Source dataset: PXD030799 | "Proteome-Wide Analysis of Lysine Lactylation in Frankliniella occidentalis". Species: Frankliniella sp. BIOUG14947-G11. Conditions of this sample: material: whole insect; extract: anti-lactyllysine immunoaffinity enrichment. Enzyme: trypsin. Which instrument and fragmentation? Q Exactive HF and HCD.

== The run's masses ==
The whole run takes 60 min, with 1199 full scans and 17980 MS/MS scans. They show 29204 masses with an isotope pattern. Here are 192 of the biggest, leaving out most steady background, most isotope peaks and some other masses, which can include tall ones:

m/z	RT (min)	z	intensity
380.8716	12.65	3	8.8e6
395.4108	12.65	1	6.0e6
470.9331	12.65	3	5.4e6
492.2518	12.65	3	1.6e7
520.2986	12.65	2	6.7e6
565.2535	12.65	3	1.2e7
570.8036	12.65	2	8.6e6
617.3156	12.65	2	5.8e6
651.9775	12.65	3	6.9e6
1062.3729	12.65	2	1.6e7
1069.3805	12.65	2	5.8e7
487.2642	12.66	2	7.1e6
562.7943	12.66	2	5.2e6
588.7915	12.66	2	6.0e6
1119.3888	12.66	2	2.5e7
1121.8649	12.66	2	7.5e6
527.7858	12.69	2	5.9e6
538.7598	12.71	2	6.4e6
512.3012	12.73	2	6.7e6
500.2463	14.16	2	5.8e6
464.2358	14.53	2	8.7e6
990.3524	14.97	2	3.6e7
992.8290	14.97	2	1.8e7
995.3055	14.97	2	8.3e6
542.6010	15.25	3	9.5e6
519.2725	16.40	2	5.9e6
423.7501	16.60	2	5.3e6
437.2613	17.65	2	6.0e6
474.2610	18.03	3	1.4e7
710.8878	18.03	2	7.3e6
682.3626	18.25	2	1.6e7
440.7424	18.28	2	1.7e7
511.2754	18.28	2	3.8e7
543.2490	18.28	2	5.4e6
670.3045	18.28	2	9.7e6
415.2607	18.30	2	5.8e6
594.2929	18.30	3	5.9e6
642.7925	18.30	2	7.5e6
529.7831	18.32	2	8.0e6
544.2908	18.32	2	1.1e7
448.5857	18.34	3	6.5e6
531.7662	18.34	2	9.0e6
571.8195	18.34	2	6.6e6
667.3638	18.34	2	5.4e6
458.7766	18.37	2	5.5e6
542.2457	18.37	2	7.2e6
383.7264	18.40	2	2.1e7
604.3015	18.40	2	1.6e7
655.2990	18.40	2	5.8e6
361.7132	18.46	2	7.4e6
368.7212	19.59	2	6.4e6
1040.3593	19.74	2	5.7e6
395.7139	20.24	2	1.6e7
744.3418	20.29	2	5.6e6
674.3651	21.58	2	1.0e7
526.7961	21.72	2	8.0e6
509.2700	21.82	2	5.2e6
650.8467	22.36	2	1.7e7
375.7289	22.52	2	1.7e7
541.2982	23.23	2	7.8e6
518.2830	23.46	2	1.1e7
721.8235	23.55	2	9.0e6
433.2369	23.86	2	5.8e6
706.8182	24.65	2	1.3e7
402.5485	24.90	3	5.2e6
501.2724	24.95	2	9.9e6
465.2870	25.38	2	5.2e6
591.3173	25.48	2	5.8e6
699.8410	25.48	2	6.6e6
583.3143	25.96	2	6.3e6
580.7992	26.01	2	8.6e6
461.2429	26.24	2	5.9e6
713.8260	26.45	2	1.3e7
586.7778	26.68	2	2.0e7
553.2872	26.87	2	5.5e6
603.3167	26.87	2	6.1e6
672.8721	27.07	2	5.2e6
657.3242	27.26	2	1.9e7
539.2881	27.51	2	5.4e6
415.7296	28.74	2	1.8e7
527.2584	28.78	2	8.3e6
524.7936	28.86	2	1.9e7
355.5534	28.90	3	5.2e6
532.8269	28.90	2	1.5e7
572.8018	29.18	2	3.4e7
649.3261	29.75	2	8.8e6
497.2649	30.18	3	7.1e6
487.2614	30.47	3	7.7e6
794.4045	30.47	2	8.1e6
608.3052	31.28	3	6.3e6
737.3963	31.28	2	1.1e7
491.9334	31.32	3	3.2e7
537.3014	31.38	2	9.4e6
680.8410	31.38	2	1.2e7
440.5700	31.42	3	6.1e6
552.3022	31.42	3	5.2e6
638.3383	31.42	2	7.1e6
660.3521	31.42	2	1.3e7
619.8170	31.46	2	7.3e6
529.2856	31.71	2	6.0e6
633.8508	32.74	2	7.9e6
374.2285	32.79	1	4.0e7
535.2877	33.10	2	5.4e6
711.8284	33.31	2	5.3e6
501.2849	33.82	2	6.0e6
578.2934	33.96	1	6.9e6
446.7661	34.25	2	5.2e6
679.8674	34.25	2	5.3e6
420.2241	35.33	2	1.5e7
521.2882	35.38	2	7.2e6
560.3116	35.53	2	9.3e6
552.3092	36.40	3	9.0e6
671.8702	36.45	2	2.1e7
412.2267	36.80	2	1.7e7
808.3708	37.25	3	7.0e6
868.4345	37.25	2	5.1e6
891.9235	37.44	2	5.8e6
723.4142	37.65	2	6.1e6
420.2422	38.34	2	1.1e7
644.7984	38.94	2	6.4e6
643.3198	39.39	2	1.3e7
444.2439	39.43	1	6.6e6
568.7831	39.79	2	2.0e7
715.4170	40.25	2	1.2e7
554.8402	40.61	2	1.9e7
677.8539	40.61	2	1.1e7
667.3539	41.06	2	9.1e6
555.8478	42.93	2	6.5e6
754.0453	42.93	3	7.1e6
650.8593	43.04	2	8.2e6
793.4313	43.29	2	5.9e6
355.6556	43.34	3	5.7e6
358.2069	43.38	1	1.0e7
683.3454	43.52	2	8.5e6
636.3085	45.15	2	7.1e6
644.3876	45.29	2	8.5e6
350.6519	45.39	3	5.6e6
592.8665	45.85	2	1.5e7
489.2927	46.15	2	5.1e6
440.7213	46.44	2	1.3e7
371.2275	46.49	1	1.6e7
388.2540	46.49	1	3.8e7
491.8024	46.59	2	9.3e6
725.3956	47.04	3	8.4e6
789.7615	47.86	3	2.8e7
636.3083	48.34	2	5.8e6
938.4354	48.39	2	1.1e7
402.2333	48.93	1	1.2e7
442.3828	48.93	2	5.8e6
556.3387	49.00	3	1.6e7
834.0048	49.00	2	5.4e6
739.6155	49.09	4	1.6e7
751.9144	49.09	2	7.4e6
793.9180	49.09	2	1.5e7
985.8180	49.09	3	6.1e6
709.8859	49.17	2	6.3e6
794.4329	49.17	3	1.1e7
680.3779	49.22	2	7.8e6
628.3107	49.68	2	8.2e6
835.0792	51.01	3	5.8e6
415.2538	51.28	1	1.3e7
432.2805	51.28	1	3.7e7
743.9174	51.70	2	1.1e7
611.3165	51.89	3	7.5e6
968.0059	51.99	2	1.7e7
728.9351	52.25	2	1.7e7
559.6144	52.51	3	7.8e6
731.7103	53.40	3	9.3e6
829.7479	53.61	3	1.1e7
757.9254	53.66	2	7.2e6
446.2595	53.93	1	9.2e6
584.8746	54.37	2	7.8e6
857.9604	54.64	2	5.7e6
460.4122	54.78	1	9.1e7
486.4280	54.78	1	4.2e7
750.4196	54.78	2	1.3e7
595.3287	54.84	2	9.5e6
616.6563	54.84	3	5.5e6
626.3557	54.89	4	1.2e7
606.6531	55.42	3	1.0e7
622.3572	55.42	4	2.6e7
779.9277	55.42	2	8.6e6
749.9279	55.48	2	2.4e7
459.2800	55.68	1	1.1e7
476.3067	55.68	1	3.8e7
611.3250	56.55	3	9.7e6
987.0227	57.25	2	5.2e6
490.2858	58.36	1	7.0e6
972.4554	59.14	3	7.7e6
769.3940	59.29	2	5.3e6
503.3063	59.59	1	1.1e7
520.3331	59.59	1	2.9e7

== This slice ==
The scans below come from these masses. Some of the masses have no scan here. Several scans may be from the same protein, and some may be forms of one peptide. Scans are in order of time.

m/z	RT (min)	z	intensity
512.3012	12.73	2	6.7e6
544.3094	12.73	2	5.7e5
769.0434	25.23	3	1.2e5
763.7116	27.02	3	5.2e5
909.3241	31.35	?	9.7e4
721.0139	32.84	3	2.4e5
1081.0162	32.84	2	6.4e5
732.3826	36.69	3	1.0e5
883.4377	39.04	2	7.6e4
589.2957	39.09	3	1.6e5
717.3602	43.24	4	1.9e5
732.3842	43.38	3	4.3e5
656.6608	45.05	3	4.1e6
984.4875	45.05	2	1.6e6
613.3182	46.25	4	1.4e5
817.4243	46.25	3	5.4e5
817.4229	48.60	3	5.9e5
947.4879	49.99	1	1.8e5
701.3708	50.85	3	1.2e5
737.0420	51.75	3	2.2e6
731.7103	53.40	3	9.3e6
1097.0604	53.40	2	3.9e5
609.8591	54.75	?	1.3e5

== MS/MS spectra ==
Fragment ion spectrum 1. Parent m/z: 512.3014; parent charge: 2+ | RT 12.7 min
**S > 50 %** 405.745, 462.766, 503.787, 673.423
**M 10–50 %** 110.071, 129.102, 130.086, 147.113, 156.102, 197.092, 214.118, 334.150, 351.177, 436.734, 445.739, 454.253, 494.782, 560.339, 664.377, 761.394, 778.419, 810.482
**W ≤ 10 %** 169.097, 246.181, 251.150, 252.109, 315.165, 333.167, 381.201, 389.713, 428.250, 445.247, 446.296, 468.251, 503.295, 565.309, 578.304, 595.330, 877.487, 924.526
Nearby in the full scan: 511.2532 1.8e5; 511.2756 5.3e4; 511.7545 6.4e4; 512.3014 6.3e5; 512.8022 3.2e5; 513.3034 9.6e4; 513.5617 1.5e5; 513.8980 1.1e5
Peaks accounted for: y1 (147.113), y2 (246.181), y3 (446.296), y4 (560.339), y5 (673.423), y6 (810.482), y6²⁺ (405.745), y7 (924.526), y7²⁺ (462.766), b2 (214.118), b3 (351.177), b5 (578.304), b6 (778.419), b6²⁺ (389.713), b7 (877.487), y1-H2O (129.102), y1-NH3 (130.086), y7-NH3²⁺ (454.253), b2-NH3 (197.092), b3-H2O (333.167), b3-NH3 (334.150), b6-NH3 (761.394), b6-NH3²⁺ (381.201), parent-H2O²⁺ (503.295), parent-NH3²⁺ (503.787), internal HL (251.150), internal NH (252.109), internal NK(+72.02) (315.165), internal LNK(+72.02) (428.250), internal HLNK(+72.02) (565.309), imm. H (110.071)
Match: VNHLNK(+72.02)VK [0.90]
From: Myosin heavy chain, muscle isoform X3 (LOC113201709, A0A9C6X1S5, Frankliniella occidentalis)

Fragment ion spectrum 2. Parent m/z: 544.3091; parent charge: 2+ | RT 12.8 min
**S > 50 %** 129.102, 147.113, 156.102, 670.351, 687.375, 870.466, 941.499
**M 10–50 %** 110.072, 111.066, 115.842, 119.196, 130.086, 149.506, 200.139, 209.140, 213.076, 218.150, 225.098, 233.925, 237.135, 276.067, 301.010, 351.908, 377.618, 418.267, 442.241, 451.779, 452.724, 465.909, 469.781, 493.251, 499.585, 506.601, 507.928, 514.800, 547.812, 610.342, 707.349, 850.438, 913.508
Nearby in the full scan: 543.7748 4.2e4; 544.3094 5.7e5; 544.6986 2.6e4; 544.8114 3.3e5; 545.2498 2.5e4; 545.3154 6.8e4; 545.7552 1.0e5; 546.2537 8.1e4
Peaks accounted for: y1 (147.113), y2 (218.150), y3 (418.267), b4 (442.241), b6 (670.351), b7 (870.466), b8 (941.499), y1-H2O (129.102), y1-NH3 (130.086), y2-H2O (200.139), a8 (913.508)
Match: LRGDVEK(+72.02)AK [0.75]; alternatively other [0.25]
From: Myosin heavy chain, muscle isoform X3 (LOC113201709, A0A9C6X1S5, Frankliniella occidentalis), if the peptide is right

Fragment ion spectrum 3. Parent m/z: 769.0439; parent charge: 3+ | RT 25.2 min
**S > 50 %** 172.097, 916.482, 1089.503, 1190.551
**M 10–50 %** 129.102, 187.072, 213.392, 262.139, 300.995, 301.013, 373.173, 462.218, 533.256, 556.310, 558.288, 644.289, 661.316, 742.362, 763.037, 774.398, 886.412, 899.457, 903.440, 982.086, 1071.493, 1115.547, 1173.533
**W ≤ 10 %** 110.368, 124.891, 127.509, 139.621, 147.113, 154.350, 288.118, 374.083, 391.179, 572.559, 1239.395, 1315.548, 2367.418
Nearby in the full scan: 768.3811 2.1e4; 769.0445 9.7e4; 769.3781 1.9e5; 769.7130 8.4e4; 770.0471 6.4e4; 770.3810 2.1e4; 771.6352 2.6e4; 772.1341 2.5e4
Peaks accounted for: y1 (147.113), y2 (262.139), y3 (391.179), y4 (462.218), y5 (533.256), y6 (661.316), y7 (774.398), y8 (903.440), y10 (1089.503), y11 (1190.551), b5 (556.310), b8 (899.457), y1-H2O (129.102), y3-H2O (373.173), y6-NH3 (644.289), y8-NH3 (886.412), y10-H2O (1071.493), y11-NH3 (1173.533), internal GE (187.072), internal GET (288.118), internal TNQK(+86.04) (558.288)
Match: KLQGETNQK(+86.04)TGEELQAAEDK via the M+2 peak [0.40]; alternatively KLQGETN(+0.98)QK(+86.04)TGEELQAAEDK via the M+1 peak [0.40]; alternatively KLQGETNQ(+0.98)K(+86.04)TGEELQAAEDK via the M+1 peak [0.10]
From: Myosin heavy chain, muscle isoform X3 (LOC113201709, A0A9C6X1S5, Frankliniella occidentalis)

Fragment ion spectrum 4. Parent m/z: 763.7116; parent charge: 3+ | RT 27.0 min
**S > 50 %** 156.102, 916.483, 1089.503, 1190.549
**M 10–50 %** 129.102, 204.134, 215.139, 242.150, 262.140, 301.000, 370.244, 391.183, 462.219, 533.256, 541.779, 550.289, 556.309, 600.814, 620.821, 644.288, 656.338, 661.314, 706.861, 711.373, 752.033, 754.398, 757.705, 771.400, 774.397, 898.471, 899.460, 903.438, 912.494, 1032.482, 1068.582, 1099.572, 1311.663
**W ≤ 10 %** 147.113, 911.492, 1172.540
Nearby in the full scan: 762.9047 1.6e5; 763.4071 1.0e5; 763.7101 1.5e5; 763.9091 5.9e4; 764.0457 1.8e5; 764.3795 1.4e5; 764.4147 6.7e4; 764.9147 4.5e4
Peaks accounted for: y1 (147.113), y2 (262.140), y3 (391.183), y4 (462.219), y5 (533.256), y6 (661.314), y7 (774.397), y8 (903.438), y9 (1032.482), y10 (1089.503), y11 (1190.549), b3 (370.244), b5 (556.309), b7 (771.400), b8 (899.460), b9 (1099.572), b9²⁺ (550.289), b10²⁺ (600.814), y1-H2O (129.102), y6-NH3 (644.288), y11-H2O (1172.540), b9-NH3²⁺ (541.779), parent-H2O³⁺ (757.705), internal LQ (242.150)
Match: KLQGETNQK(+72.02)TGEELQAAEDK [0.90]
From: Myosin heavy chain, muscle isoform X3 (LOC113201709, A0A9C6X1S5, Frankliniella occidentalis)

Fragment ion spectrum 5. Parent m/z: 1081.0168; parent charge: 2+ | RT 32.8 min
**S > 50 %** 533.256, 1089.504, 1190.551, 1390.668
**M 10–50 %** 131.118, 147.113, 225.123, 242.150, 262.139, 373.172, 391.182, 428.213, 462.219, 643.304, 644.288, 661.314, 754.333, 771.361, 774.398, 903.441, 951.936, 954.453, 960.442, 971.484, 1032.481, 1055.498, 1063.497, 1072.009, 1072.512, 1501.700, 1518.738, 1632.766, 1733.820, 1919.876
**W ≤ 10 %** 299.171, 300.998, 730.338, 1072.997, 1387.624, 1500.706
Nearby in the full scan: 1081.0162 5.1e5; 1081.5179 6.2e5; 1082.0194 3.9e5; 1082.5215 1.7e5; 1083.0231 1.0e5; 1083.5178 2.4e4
Relative to scan 4, this peptide measures about 128.09 Da lighter. Recurring here: that scan's y4, y5, y6, y7, y8, y9, y10 and y11. Shifted by that mass: scan 4's b3 to 242.150 (b2 here), b5 to 428.213 (b4 here), b7 to 643.304 (b6 here), b8 to 771.361 (b7 here), b9 to 971.484 (b8 here).
Peaks accounted for: y1 (147.113), y2 (262.139), y3 (391.182), y4 (462.219), y5 (533.256), y6 (661.314), y7 (774.398), y8 (903.441), y9 (1032.481), y10 (1089.504), y11 (1190.551), y12 (1390.668), y13 (1518.738), y14 (1632.766), y15 (1733.820), y17 (1919.876), y17²⁺ (960.442), b2 (242.150), b3 (299.171), b4 (428.213), b6 (643.304), b7 (771.361), b8 (971.484), b12 (1387.624), b13 (1500.706), y3-H2O (373.172), y6-NH3 (644.288), y13-NH3 (1501.700), y17-NH3²⁺ (951.936), b2-NH3 (225.123), b7-NH3 (754.333), b8-NH3 (954.453), b9-NH3 (1055.498), parent-H2O²⁺ (1072.009), parent-H2O²⁺ isotope (1072.512)
Match: LQGETNQK(+72.02)TGEELQAAEDK [0.90]
From: Myosin heavy chain, muscle isoform X3 (LOC113201709, A0A9C6X1S5, Frankliniella occidentalis)

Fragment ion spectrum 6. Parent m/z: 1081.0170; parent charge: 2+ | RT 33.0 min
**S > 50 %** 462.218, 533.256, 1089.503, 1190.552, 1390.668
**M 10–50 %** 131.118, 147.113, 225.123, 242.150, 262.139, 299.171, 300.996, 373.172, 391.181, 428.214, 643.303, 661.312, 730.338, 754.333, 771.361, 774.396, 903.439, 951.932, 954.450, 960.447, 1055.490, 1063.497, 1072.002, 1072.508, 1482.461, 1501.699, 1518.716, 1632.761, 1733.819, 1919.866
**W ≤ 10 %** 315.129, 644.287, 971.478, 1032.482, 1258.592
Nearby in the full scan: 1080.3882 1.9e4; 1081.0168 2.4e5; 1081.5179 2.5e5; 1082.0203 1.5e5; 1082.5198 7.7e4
The same precursor as scan 5 and at about the same time. The peaks in common include that scan's y10, y11, y12, y13, y14, y15, y17 and y17²⁺.
Peaks accounted for: y1 (147.113), y2 (262.139), y3 (391.181), y4 (462.218), y5 (533.256), y6 (661.312), y7 (774.396), y8 (903.439), y9 (1032.482), y10 (1089.503), y11 (1190.552), y12 (1390.668), y13 (1518.716), y14 (1632.761), y15 (1733.819), y17 (1919.866), y17²⁺ (960.447), b2 (242.150), b3 (299.171), b4 (428.214), b6 (643.303), b7 (771.361), b8 (971.478), b11 (1258.592), y3-H2O (373.172), y6-NH3 (644.287), y13-NH3 (1501.699), y17-NH3²⁺ (951.932), b2-NH3 (225.123), b7-NH3 (754.333), b8-NH3 (954.450), b9-NH3 (1055.490), parent-H2O²⁺ (1072.002), internal QGE (315.129), parent-H2O²⁺ isotope (1072.508)
Match: LQGETNQK(+72.02)TGEELQAAEDK [0.90]
From: Myosin heavy chain, muscle isoform X3 (LOC113201709, A0A9C6X1S5, Frankliniella occidentalis)

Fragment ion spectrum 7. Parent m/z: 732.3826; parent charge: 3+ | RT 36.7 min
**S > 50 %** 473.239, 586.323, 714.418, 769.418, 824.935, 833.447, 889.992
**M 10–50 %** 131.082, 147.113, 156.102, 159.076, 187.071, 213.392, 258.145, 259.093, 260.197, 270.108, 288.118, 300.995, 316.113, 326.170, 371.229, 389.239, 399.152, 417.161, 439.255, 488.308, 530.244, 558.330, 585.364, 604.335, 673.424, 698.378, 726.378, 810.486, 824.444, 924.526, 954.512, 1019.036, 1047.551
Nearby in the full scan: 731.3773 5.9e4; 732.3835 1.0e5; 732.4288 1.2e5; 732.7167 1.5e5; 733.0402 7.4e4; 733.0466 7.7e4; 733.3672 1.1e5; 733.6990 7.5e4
Compared with scan 1, the neutral mass is about 1171.54 Da heavier. Shared peaks include that scan's y1, y5, y6 and y7.
Peaks accounted for: y1 (147.113), y5 (673.424), y6 (810.486), y7 (924.526), y11²⁺ (698.378), y13²⁺ (769.418), y14²⁺ (833.447), y15²⁺ (889.992), y16²⁺ (954.512), y17²⁺ (1019.036), y18²⁺ (1047.551), b2 (159.076), b3 (288.118), b4 (417.161), b5 (530.244), y14-H2O²⁺ (824.444), y14-NH3²⁺ (824.935), b3-H2O (270.108), b4-H2O (399.152), a2 (131.082), parent-H2O³⁺ (726.378), internal GE (187.071), internal EE (259.093), internal GEE (316.113)
Match: TGEELQAAEDKVNHLNK(+72.02)VK [0.80]; alternatively TGEELQAAEDKVNHLNKVK(+72.02) [0.05]; alternatively other [0.15]
From: Myosin heavy chain, muscle isoform X3 (LOC113201709, A0A9C6X1S5, Frankliniella occidentalis)

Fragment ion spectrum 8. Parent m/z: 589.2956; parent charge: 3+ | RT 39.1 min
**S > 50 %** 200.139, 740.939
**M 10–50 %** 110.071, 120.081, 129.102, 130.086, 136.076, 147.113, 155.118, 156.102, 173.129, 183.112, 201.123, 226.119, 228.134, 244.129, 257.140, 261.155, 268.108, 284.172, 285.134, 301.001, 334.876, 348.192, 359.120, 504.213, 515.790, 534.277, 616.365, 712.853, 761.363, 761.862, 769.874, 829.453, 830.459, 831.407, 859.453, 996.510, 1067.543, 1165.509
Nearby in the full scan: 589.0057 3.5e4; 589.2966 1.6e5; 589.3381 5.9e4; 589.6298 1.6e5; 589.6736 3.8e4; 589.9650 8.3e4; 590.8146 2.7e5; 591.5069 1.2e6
Peaks accounted for: y1 (147.113), y2 (261.155), y5 (616.365), y7 (859.453), y8 (996.510), y9 (1067.543), y9²⁺ (534.277), y12²⁺ (712.853), y13²⁺ (769.874), b2 (228.134), y1-H2O (129.102), y1-NH3 (130.086), y2-NH3 (244.129), y13-NH3²⁺ (761.363), a2 (200.139), internal NDE (359.120), imm. H (110.071), y13-NH3²⁺ isotope (761.862)
Match: NLNDEIAHQDELINK [0.99]
From: Myosin heavy chain, muscle isoform X3 (LOC113201709, A0A9C6X1S5, Frankliniella occidentalis)

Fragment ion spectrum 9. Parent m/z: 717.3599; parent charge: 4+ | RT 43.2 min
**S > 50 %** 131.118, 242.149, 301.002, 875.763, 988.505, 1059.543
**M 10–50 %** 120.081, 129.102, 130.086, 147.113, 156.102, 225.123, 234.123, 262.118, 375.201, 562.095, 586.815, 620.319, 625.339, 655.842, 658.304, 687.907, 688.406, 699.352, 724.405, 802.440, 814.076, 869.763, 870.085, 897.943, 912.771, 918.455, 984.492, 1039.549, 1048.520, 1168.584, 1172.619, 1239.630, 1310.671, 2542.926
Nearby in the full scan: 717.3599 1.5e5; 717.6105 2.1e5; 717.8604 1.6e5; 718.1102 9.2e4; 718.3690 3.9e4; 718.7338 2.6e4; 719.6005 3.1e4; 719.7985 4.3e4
Peaks accounted for: y1 (147.113), y5 (625.339), y6 (724.405), y8 (1039.549), y9 (1168.584), y10 (1239.630), y10²⁺ (620.319), y11 (1310.671), y11²⁺ (655.842), y17²⁺ (984.492), y18²⁺ (1048.520), y18³⁺ (699.352), y23³⁺ (875.763), y24³⁺ (918.455), b2 (242.149), b12²⁺ (658.304), y1-H2O (129.102), y1-NH3 (130.086), b2-NH3 (225.123)
Match: LQGETNQKTGEELQAAEDK(+72.02)VNHLNK [0.85]; alternatively other [0.15]
From: Myosin heavy chain, muscle isoform X3 (LOC113201709, A0A9C6X1S5, Frankliniella occidentalis)

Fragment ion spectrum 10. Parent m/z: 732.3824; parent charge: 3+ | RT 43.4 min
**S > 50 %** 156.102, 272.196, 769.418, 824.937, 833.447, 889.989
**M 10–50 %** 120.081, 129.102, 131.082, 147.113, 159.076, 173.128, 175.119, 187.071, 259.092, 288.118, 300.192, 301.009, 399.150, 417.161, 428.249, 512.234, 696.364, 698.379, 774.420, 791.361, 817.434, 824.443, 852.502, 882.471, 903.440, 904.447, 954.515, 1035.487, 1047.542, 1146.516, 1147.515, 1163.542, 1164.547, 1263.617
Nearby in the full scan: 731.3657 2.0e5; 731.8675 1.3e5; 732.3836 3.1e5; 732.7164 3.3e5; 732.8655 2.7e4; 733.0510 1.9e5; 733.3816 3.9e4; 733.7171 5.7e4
Peaks accounted for: y1 (147.113), y7 (852.502), y11²⁺ (698.379), y13²⁺ (769.418), y14²⁺ (833.447), y15²⁺ (889.989), y16²⁺ (954.515), y18²⁺ (1047.542), b2 (159.076), b3 (288.118), b4 (417.161), y1-H2O (129.102), y14-H2O²⁺ (824.443), y14-NH3²⁺ (824.937), b4-H2O (399.150), b5-H2O (512.234), a2 (131.082), internal GE (187.071), internal EE (259.092), internal K(+72.02)V-CO (272.196), internal K(+72.02)V (300.192)
Match: TGEELQAAEDK(+72.02)VNHLNKVK [0.65]; alternatively TGEELQAAEDKVNHLNK(+72.02)VK [0.10]; alternatively other [0.25]
From: Myosin heavy chain, muscle isoform X3 (LOC113201709, A0A9C6X1S5, Frankliniella occidentalis), if the peptide is right

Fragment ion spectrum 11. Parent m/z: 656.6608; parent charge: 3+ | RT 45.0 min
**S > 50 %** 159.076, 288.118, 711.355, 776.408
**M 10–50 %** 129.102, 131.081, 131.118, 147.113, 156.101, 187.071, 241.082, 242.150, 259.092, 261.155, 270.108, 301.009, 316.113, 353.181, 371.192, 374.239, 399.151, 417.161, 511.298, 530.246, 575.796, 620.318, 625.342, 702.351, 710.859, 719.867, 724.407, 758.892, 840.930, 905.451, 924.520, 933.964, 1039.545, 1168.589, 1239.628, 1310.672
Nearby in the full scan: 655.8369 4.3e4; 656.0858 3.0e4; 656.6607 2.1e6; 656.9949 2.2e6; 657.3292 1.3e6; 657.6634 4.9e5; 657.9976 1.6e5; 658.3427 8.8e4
Against scan 9, the neutral mass is about 898.45 Da lighter. Recurring here: that scan's y1, y5, y6, y8, y9, y10, y10²⁺ and y11.
Peaks accounted for: y1 (147.113), y2 (261.155), y2²⁺ (131.081), y3 (374.239), y4 (511.298), y5 (625.342), y6 (724.407), y7 (924.520), y8 (1039.545), y9 (1168.589), y10 (1239.628), y10²⁺ (620.318), y11 (1310.672), y12²⁺ (719.867), y13²⁺ (776.408), y14²⁺ (840.930), y15²⁺ (905.451), y16²⁺ (933.964), b2 (159.076), b3 (288.118), b4 (417.161), b5 (530.246), y1-H2O (129.102), y9-H2O²⁺ (575.796), y12-H2O²⁺ (710.859), y12-NH3²⁺ (711.355), b3-H2O (270.108), b4-H2O (399.151), internal GE (187.071), internal EE-H2O (241.082), internal LQ (242.150), internal EE (259.092), internal GEE (316.113), internal ELQ-H2O (353.181), internal ELQ (371.192)
Match: TGEELQAAEDK(+72.02)VNHLNK [0.90]
From: Myosin heavy chain, muscle isoform X3 (LOC113201709, A0A9C6X1S5, Frankliniella occidentalis)

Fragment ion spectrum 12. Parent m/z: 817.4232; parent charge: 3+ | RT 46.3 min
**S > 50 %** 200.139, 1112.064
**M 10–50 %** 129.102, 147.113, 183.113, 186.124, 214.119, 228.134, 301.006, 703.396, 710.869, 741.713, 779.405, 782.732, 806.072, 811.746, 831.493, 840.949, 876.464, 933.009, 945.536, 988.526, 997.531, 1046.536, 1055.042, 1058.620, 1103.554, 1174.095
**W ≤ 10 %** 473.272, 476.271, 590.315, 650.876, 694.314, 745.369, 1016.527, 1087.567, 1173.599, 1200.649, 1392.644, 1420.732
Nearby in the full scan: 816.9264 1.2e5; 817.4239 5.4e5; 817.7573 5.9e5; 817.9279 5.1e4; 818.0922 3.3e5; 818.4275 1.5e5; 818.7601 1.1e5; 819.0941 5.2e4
Relative to scan 8, this peptide measures about 684.38 Da heavier. Recurring here: scan 8's b2 and y1. Moved by the same mass, divided by the ion's charge: that scan's y2 to 945.536 (y7 here), y9²⁺ to 876.464 (y14²⁺ here), y12²⁺ to 1055.042 (y17²⁺ here), y13²⁺ to 1112.064 (y18²⁺ here).
Peaks accounted for: y1 (147.113), y3 (476.271), y4 (590.315), y5 (703.396), y6 (831.493), y7 (945.536), y7²⁺ (473.272), y8 (1058.620), y10²⁺ (650.876), y13²⁺ (840.949), y14²⁺ (876.464), y15²⁺ (933.009), y16²⁺ (997.531), y17²⁺ (1055.042), y18²⁺ (1112.064), y18³⁺ (741.713), y19³⁺ (779.405), b2 (228.134), b12 (1392.644), y1-H2O (129.102), y16-H2O²⁺ (988.526), y17-NH3²⁺ (1046.536), y18-NH3²⁺ (1103.554), a2 (200.139), parent-NH3³⁺ (811.746)
Match: NLNDEIAHQDELINKLNK(+72.02)EK [0.90]
From: Myosin heavy chain, muscle isoform X3 (LOC113201709, A0A9C6X1S5, Frankliniella occidentalis)

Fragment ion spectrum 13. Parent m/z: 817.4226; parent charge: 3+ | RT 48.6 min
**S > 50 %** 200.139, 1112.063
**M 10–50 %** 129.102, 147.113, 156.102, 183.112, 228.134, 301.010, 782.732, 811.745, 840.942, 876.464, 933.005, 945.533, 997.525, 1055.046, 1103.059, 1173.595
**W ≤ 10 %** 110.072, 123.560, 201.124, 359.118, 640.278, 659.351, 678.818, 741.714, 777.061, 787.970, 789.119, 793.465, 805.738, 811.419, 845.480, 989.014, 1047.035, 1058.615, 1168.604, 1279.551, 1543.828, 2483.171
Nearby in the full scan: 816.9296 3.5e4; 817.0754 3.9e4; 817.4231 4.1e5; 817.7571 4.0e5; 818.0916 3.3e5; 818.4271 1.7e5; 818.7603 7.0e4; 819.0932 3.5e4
Same precursor as scan 12, but 2 min later. A modification may sit on another residue here, which would move the fragments between the two sites. Recurring here: scan 12's y8, y13²⁺, y14²⁺, y15²⁺, y16²⁺, y17²⁺, y18²⁺ and y18³⁺.
Peaks accounted for: y1 (147.113), y7 (945.533), y8 (1058.615), y12 (1543.828), y13²⁺ (840.942), y14²⁺ (876.464), y15²⁺ (933.005), y16²⁺ (997.525), y17²⁺ (1055.046), y18²⁺ (1112.063), y18³⁺ (741.714), y19²⁺ (1168.604), b2 (228.134), b11 (1279.551), b11²⁺ (640.278), y1-H2O (129.102), y16-NH3²⁺ (989.014), y18-H2O²⁺ (1103.059), a2 (200.139), parent-H2O³⁺ (811.419), parent-NH3³⁺ (811.745), internal NDE (359.118), imm. H (110.072)
Match: NLNDEIAHQDELINK(+72.02)LNKEK [0.50]; alternatively NLNDEIAHQDELINKLNK(+72.02)EK [0.35]; alternatively other [0.15]
From: Myosin heavy chain, muscle isoform X3 (LOC113201709, A0A9C6X1S5, Frankliniella occidentalis)

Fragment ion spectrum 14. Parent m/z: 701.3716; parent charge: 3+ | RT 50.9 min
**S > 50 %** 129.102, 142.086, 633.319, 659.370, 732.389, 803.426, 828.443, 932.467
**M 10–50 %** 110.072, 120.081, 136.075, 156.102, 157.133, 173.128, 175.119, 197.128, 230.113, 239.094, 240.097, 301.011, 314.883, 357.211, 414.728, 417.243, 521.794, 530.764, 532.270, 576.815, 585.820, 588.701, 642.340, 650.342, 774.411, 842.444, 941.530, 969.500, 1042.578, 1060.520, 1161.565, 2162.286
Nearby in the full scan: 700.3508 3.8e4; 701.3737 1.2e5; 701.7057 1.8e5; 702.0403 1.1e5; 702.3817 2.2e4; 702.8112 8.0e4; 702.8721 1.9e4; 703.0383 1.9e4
Peaks accounted for: y1 (175.119), y3 (417.243), y4 (532.270), y5 (633.319), y6 (732.389), y7 (803.426), y8 (932.467), y9 (1060.520), y9²⁺ (530.764), y10 (1161.565), b3 (357.211), b6 (642.340), b7 (828.443), b7²⁺ (414.728), b8 (941.530), b9 (1042.578), b9²⁺ (521.794), b10²⁺ (585.820), b11²⁺ (650.342), b10-H2O²⁺ (576.815), internal TQ (230.113)
Match: KVEGDLK(+58.01)LTQEAVTDLER [0.75]; alternatively other [0.25]
From: Myosin heavy chain, muscle isoform X3 (LOC113201709, A0A9C6X1S5, Frankliniella occidentalis), if the peptide is right

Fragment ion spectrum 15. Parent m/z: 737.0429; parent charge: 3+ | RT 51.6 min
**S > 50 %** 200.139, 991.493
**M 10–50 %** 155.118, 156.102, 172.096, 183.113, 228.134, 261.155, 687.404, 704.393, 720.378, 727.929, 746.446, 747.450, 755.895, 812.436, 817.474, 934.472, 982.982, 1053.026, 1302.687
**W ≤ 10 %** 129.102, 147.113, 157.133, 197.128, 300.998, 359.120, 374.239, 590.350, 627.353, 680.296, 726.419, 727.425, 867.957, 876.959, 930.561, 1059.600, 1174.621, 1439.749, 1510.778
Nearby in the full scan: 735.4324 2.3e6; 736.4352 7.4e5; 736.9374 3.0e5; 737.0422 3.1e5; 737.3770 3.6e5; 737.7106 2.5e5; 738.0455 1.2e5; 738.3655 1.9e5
Peaks accounted for: y1 (147.113), y2 (261.155), y3 (374.239), b2 (228.134), y1-H2O (129.102), a2 (200.139)
Match: NLN(+0.98)DEIAHQDELINK(+86.04)LNK via the M+1 peak [0.15]; alternatively NLNDEIAHQDELIN(+0.98)K(+86.04)LNK via the M+1 peak [0.15]; alternatively NLNDEIAHQ(+0.98)DELINK(+86.04)LNK via the M+1 peak [0.05]; alternatively other [0.65]
From: Myosin heavy chain, muscle isoform X3 (LOC113201709, A0A9C6X1S5, Frankliniella occidentalis), if the peptide is right

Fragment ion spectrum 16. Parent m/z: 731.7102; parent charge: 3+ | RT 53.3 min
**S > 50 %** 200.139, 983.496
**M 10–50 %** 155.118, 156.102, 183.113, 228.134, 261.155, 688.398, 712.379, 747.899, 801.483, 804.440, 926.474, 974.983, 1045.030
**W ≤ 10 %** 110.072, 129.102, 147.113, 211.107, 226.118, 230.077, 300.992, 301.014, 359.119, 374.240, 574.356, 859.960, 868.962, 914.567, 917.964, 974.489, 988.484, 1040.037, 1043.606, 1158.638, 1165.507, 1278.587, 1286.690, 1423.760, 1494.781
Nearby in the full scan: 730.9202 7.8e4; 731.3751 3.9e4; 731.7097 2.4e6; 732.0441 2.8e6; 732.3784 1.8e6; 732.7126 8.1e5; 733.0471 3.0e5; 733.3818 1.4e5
Against scan 12, the neutral mass is about 257.14 Da lighter. The peaks in common include scan 12's b2 and y1. Shifted by that mass, divided by the ion's charge: that scan's y6 to 574.356 (y4 here), y7 to 688.398 (y5 here), y8 to 801.483 (y6 here), y13²⁺ to 712.379 (y11²⁺ here), y14²⁺ to 747.899 (y12²⁺ here).
Peaks accounted for: y1 (147.113), y2 (261.155), y3 (374.240), y4 (574.356), y5 (688.398), y6 (801.483), y7 (914.567), y8 (1043.606), y9 (1158.638), y10 (1286.690), y11 (1423.760), y11²⁺ (712.379), y12 (1494.781), y12²⁺ (747.899), y13²⁺ (804.440), y14²⁺ (868.962), y15²⁺ (926.474), y16²⁺ (983.496), y17²⁺ (1040.037), b2 (228.134), y1-H2O (129.102), y14-H2O²⁺ (859.960), y15-NH3²⁺ (917.964), y16-H2O²⁺ (974.489), y16-NH3²⁺ (974.983), b2-NH3 (211.107), a2 (200.139), internal ND (230.077), internal NDE (359.119), imm. H (110.072)
Match: NLNDEIAHQDELINK(+72.02)LNK [0.90]
From: Myosin heavy chain, muscle isoform X3 (LOC113201709, A0A9C6X1S5, Frankliniella occidentalis)

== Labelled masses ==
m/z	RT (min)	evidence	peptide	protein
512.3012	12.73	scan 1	VNHLNK(+72.02)VK	Myosin heavy chain, muscle isoform X3 (A0A9C6X1S5)
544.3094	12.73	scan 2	LRGDVEK(+72.02)AK (uncertain)	Myosin heavy chain, muscle isoform X3 (A0A9C6X1S5), if the peptide is right
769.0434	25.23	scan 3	KLQGETNQK(+86.04)TGEELQAAEDK via the M+2 peak (uncertain)	Myosin heavy chain, muscle isoform X3 (A0A9C6X1S5)
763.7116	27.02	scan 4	KLQGETNQK(+72.02)TGEELQAAEDK	Myosin heavy chain, muscle isoform X3 (A0A9C6X1S5)
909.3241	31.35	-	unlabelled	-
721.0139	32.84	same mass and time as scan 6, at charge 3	LQGETNQK(+72.02)TGEELQAAEDK	Myosin heavy chain, muscle isoform X3 (A0A9C6X1S5)
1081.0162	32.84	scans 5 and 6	LQGETNQK(+72.02)TGEELQAAEDK	Myosin heavy chain, muscle isoform X3 (A0A9C6X1S5)
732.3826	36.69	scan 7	TGEELQAAEDKVNHLNK(+72.02)VK (site uncertain)	Myosin heavy chain, muscle isoform X3 (A0A9C6X1S5)
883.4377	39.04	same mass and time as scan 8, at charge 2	NLNDEIAHQDELINK	Myosin heavy chain, muscle isoform X3 (A0A9C6X1S5)
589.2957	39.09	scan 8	NLNDEIAHQDELINK	Myosin heavy chain, muscle isoform X3 (A0A9C6X1S5)
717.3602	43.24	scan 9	LQGETNQKTGEELQAAEDK(+72.02)VNHLNK	Myosin heavy chain, muscle isoform X3 (A0A9C6X1S5)
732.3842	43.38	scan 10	TGEELQAAEDK(+72.02)VNHLNKVK (uncertain)	Myosin heavy chain, muscle isoform X3 (A0A9C6X1S5), if the peptide is right
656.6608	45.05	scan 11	TGEELQAAEDK(+72.02)VNHLNK	Myosin heavy chain, muscle isoform X3 (A0A9C6X1S5)
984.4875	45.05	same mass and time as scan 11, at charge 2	TGEELQAAEDK(+72.02)VNHLNK	Myosin heavy chain, muscle isoform X3 (A0A9C6X1S5)
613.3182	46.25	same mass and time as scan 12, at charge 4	NLNDEIAHQDELINKLNK(+72.02)EK	Myosin heavy chain, muscle isoform X3 (A0A9C6X1S5)
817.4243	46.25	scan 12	NLNDEIAHQDELINKLNK(+72.02)EK	Myosin heavy chain, muscle isoform X3 (A0A9C6X1S5)
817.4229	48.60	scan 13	NLNDEIAHQDELINK(+72.02)LNKEK (site uncertain)	Myosin heavy chain, muscle isoform X3 (A0A9C6X1S5)
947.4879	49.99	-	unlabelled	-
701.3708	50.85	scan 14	KVEGDLK(+58.01)LTQEAVTDLER (uncertain)	Myosin heavy chain, muscle isoform X3 (A0A9C6X1S5), if the peptide is right
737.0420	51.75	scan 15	NLN(+0.98)DEIAHQDELINK(+86.04)LNK via the M+1 peak (only a guess)	Myosin heavy chain, muscle isoform X3 (A0A9C6X1S5), if the peptide is right
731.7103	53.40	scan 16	NLNDEIAHQDELINK(+72.02)LNK	Myosin heavy chain, muscle isoform X3 (A0A9C6X1S5)
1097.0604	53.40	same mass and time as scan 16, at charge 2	NLNDEIAHQDELINK(+72.02)LNK	Myosin heavy chain, muscle isoform X3 (A0A9C6X1S5)
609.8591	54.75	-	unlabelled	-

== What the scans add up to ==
- Scans 1, 3, 4, 5, 6, 7, 8, 9, 11, 12, 13 and 16: 9 peptides of Myosin heavy chain, muscle isoform X3 (LOC113201709, A0A9C6X1S5, Frankliniella occidentalis). These scans cover residues 983-1030 of its 1968 residues. Scans 2, 10, 14 and 15 may belong here too.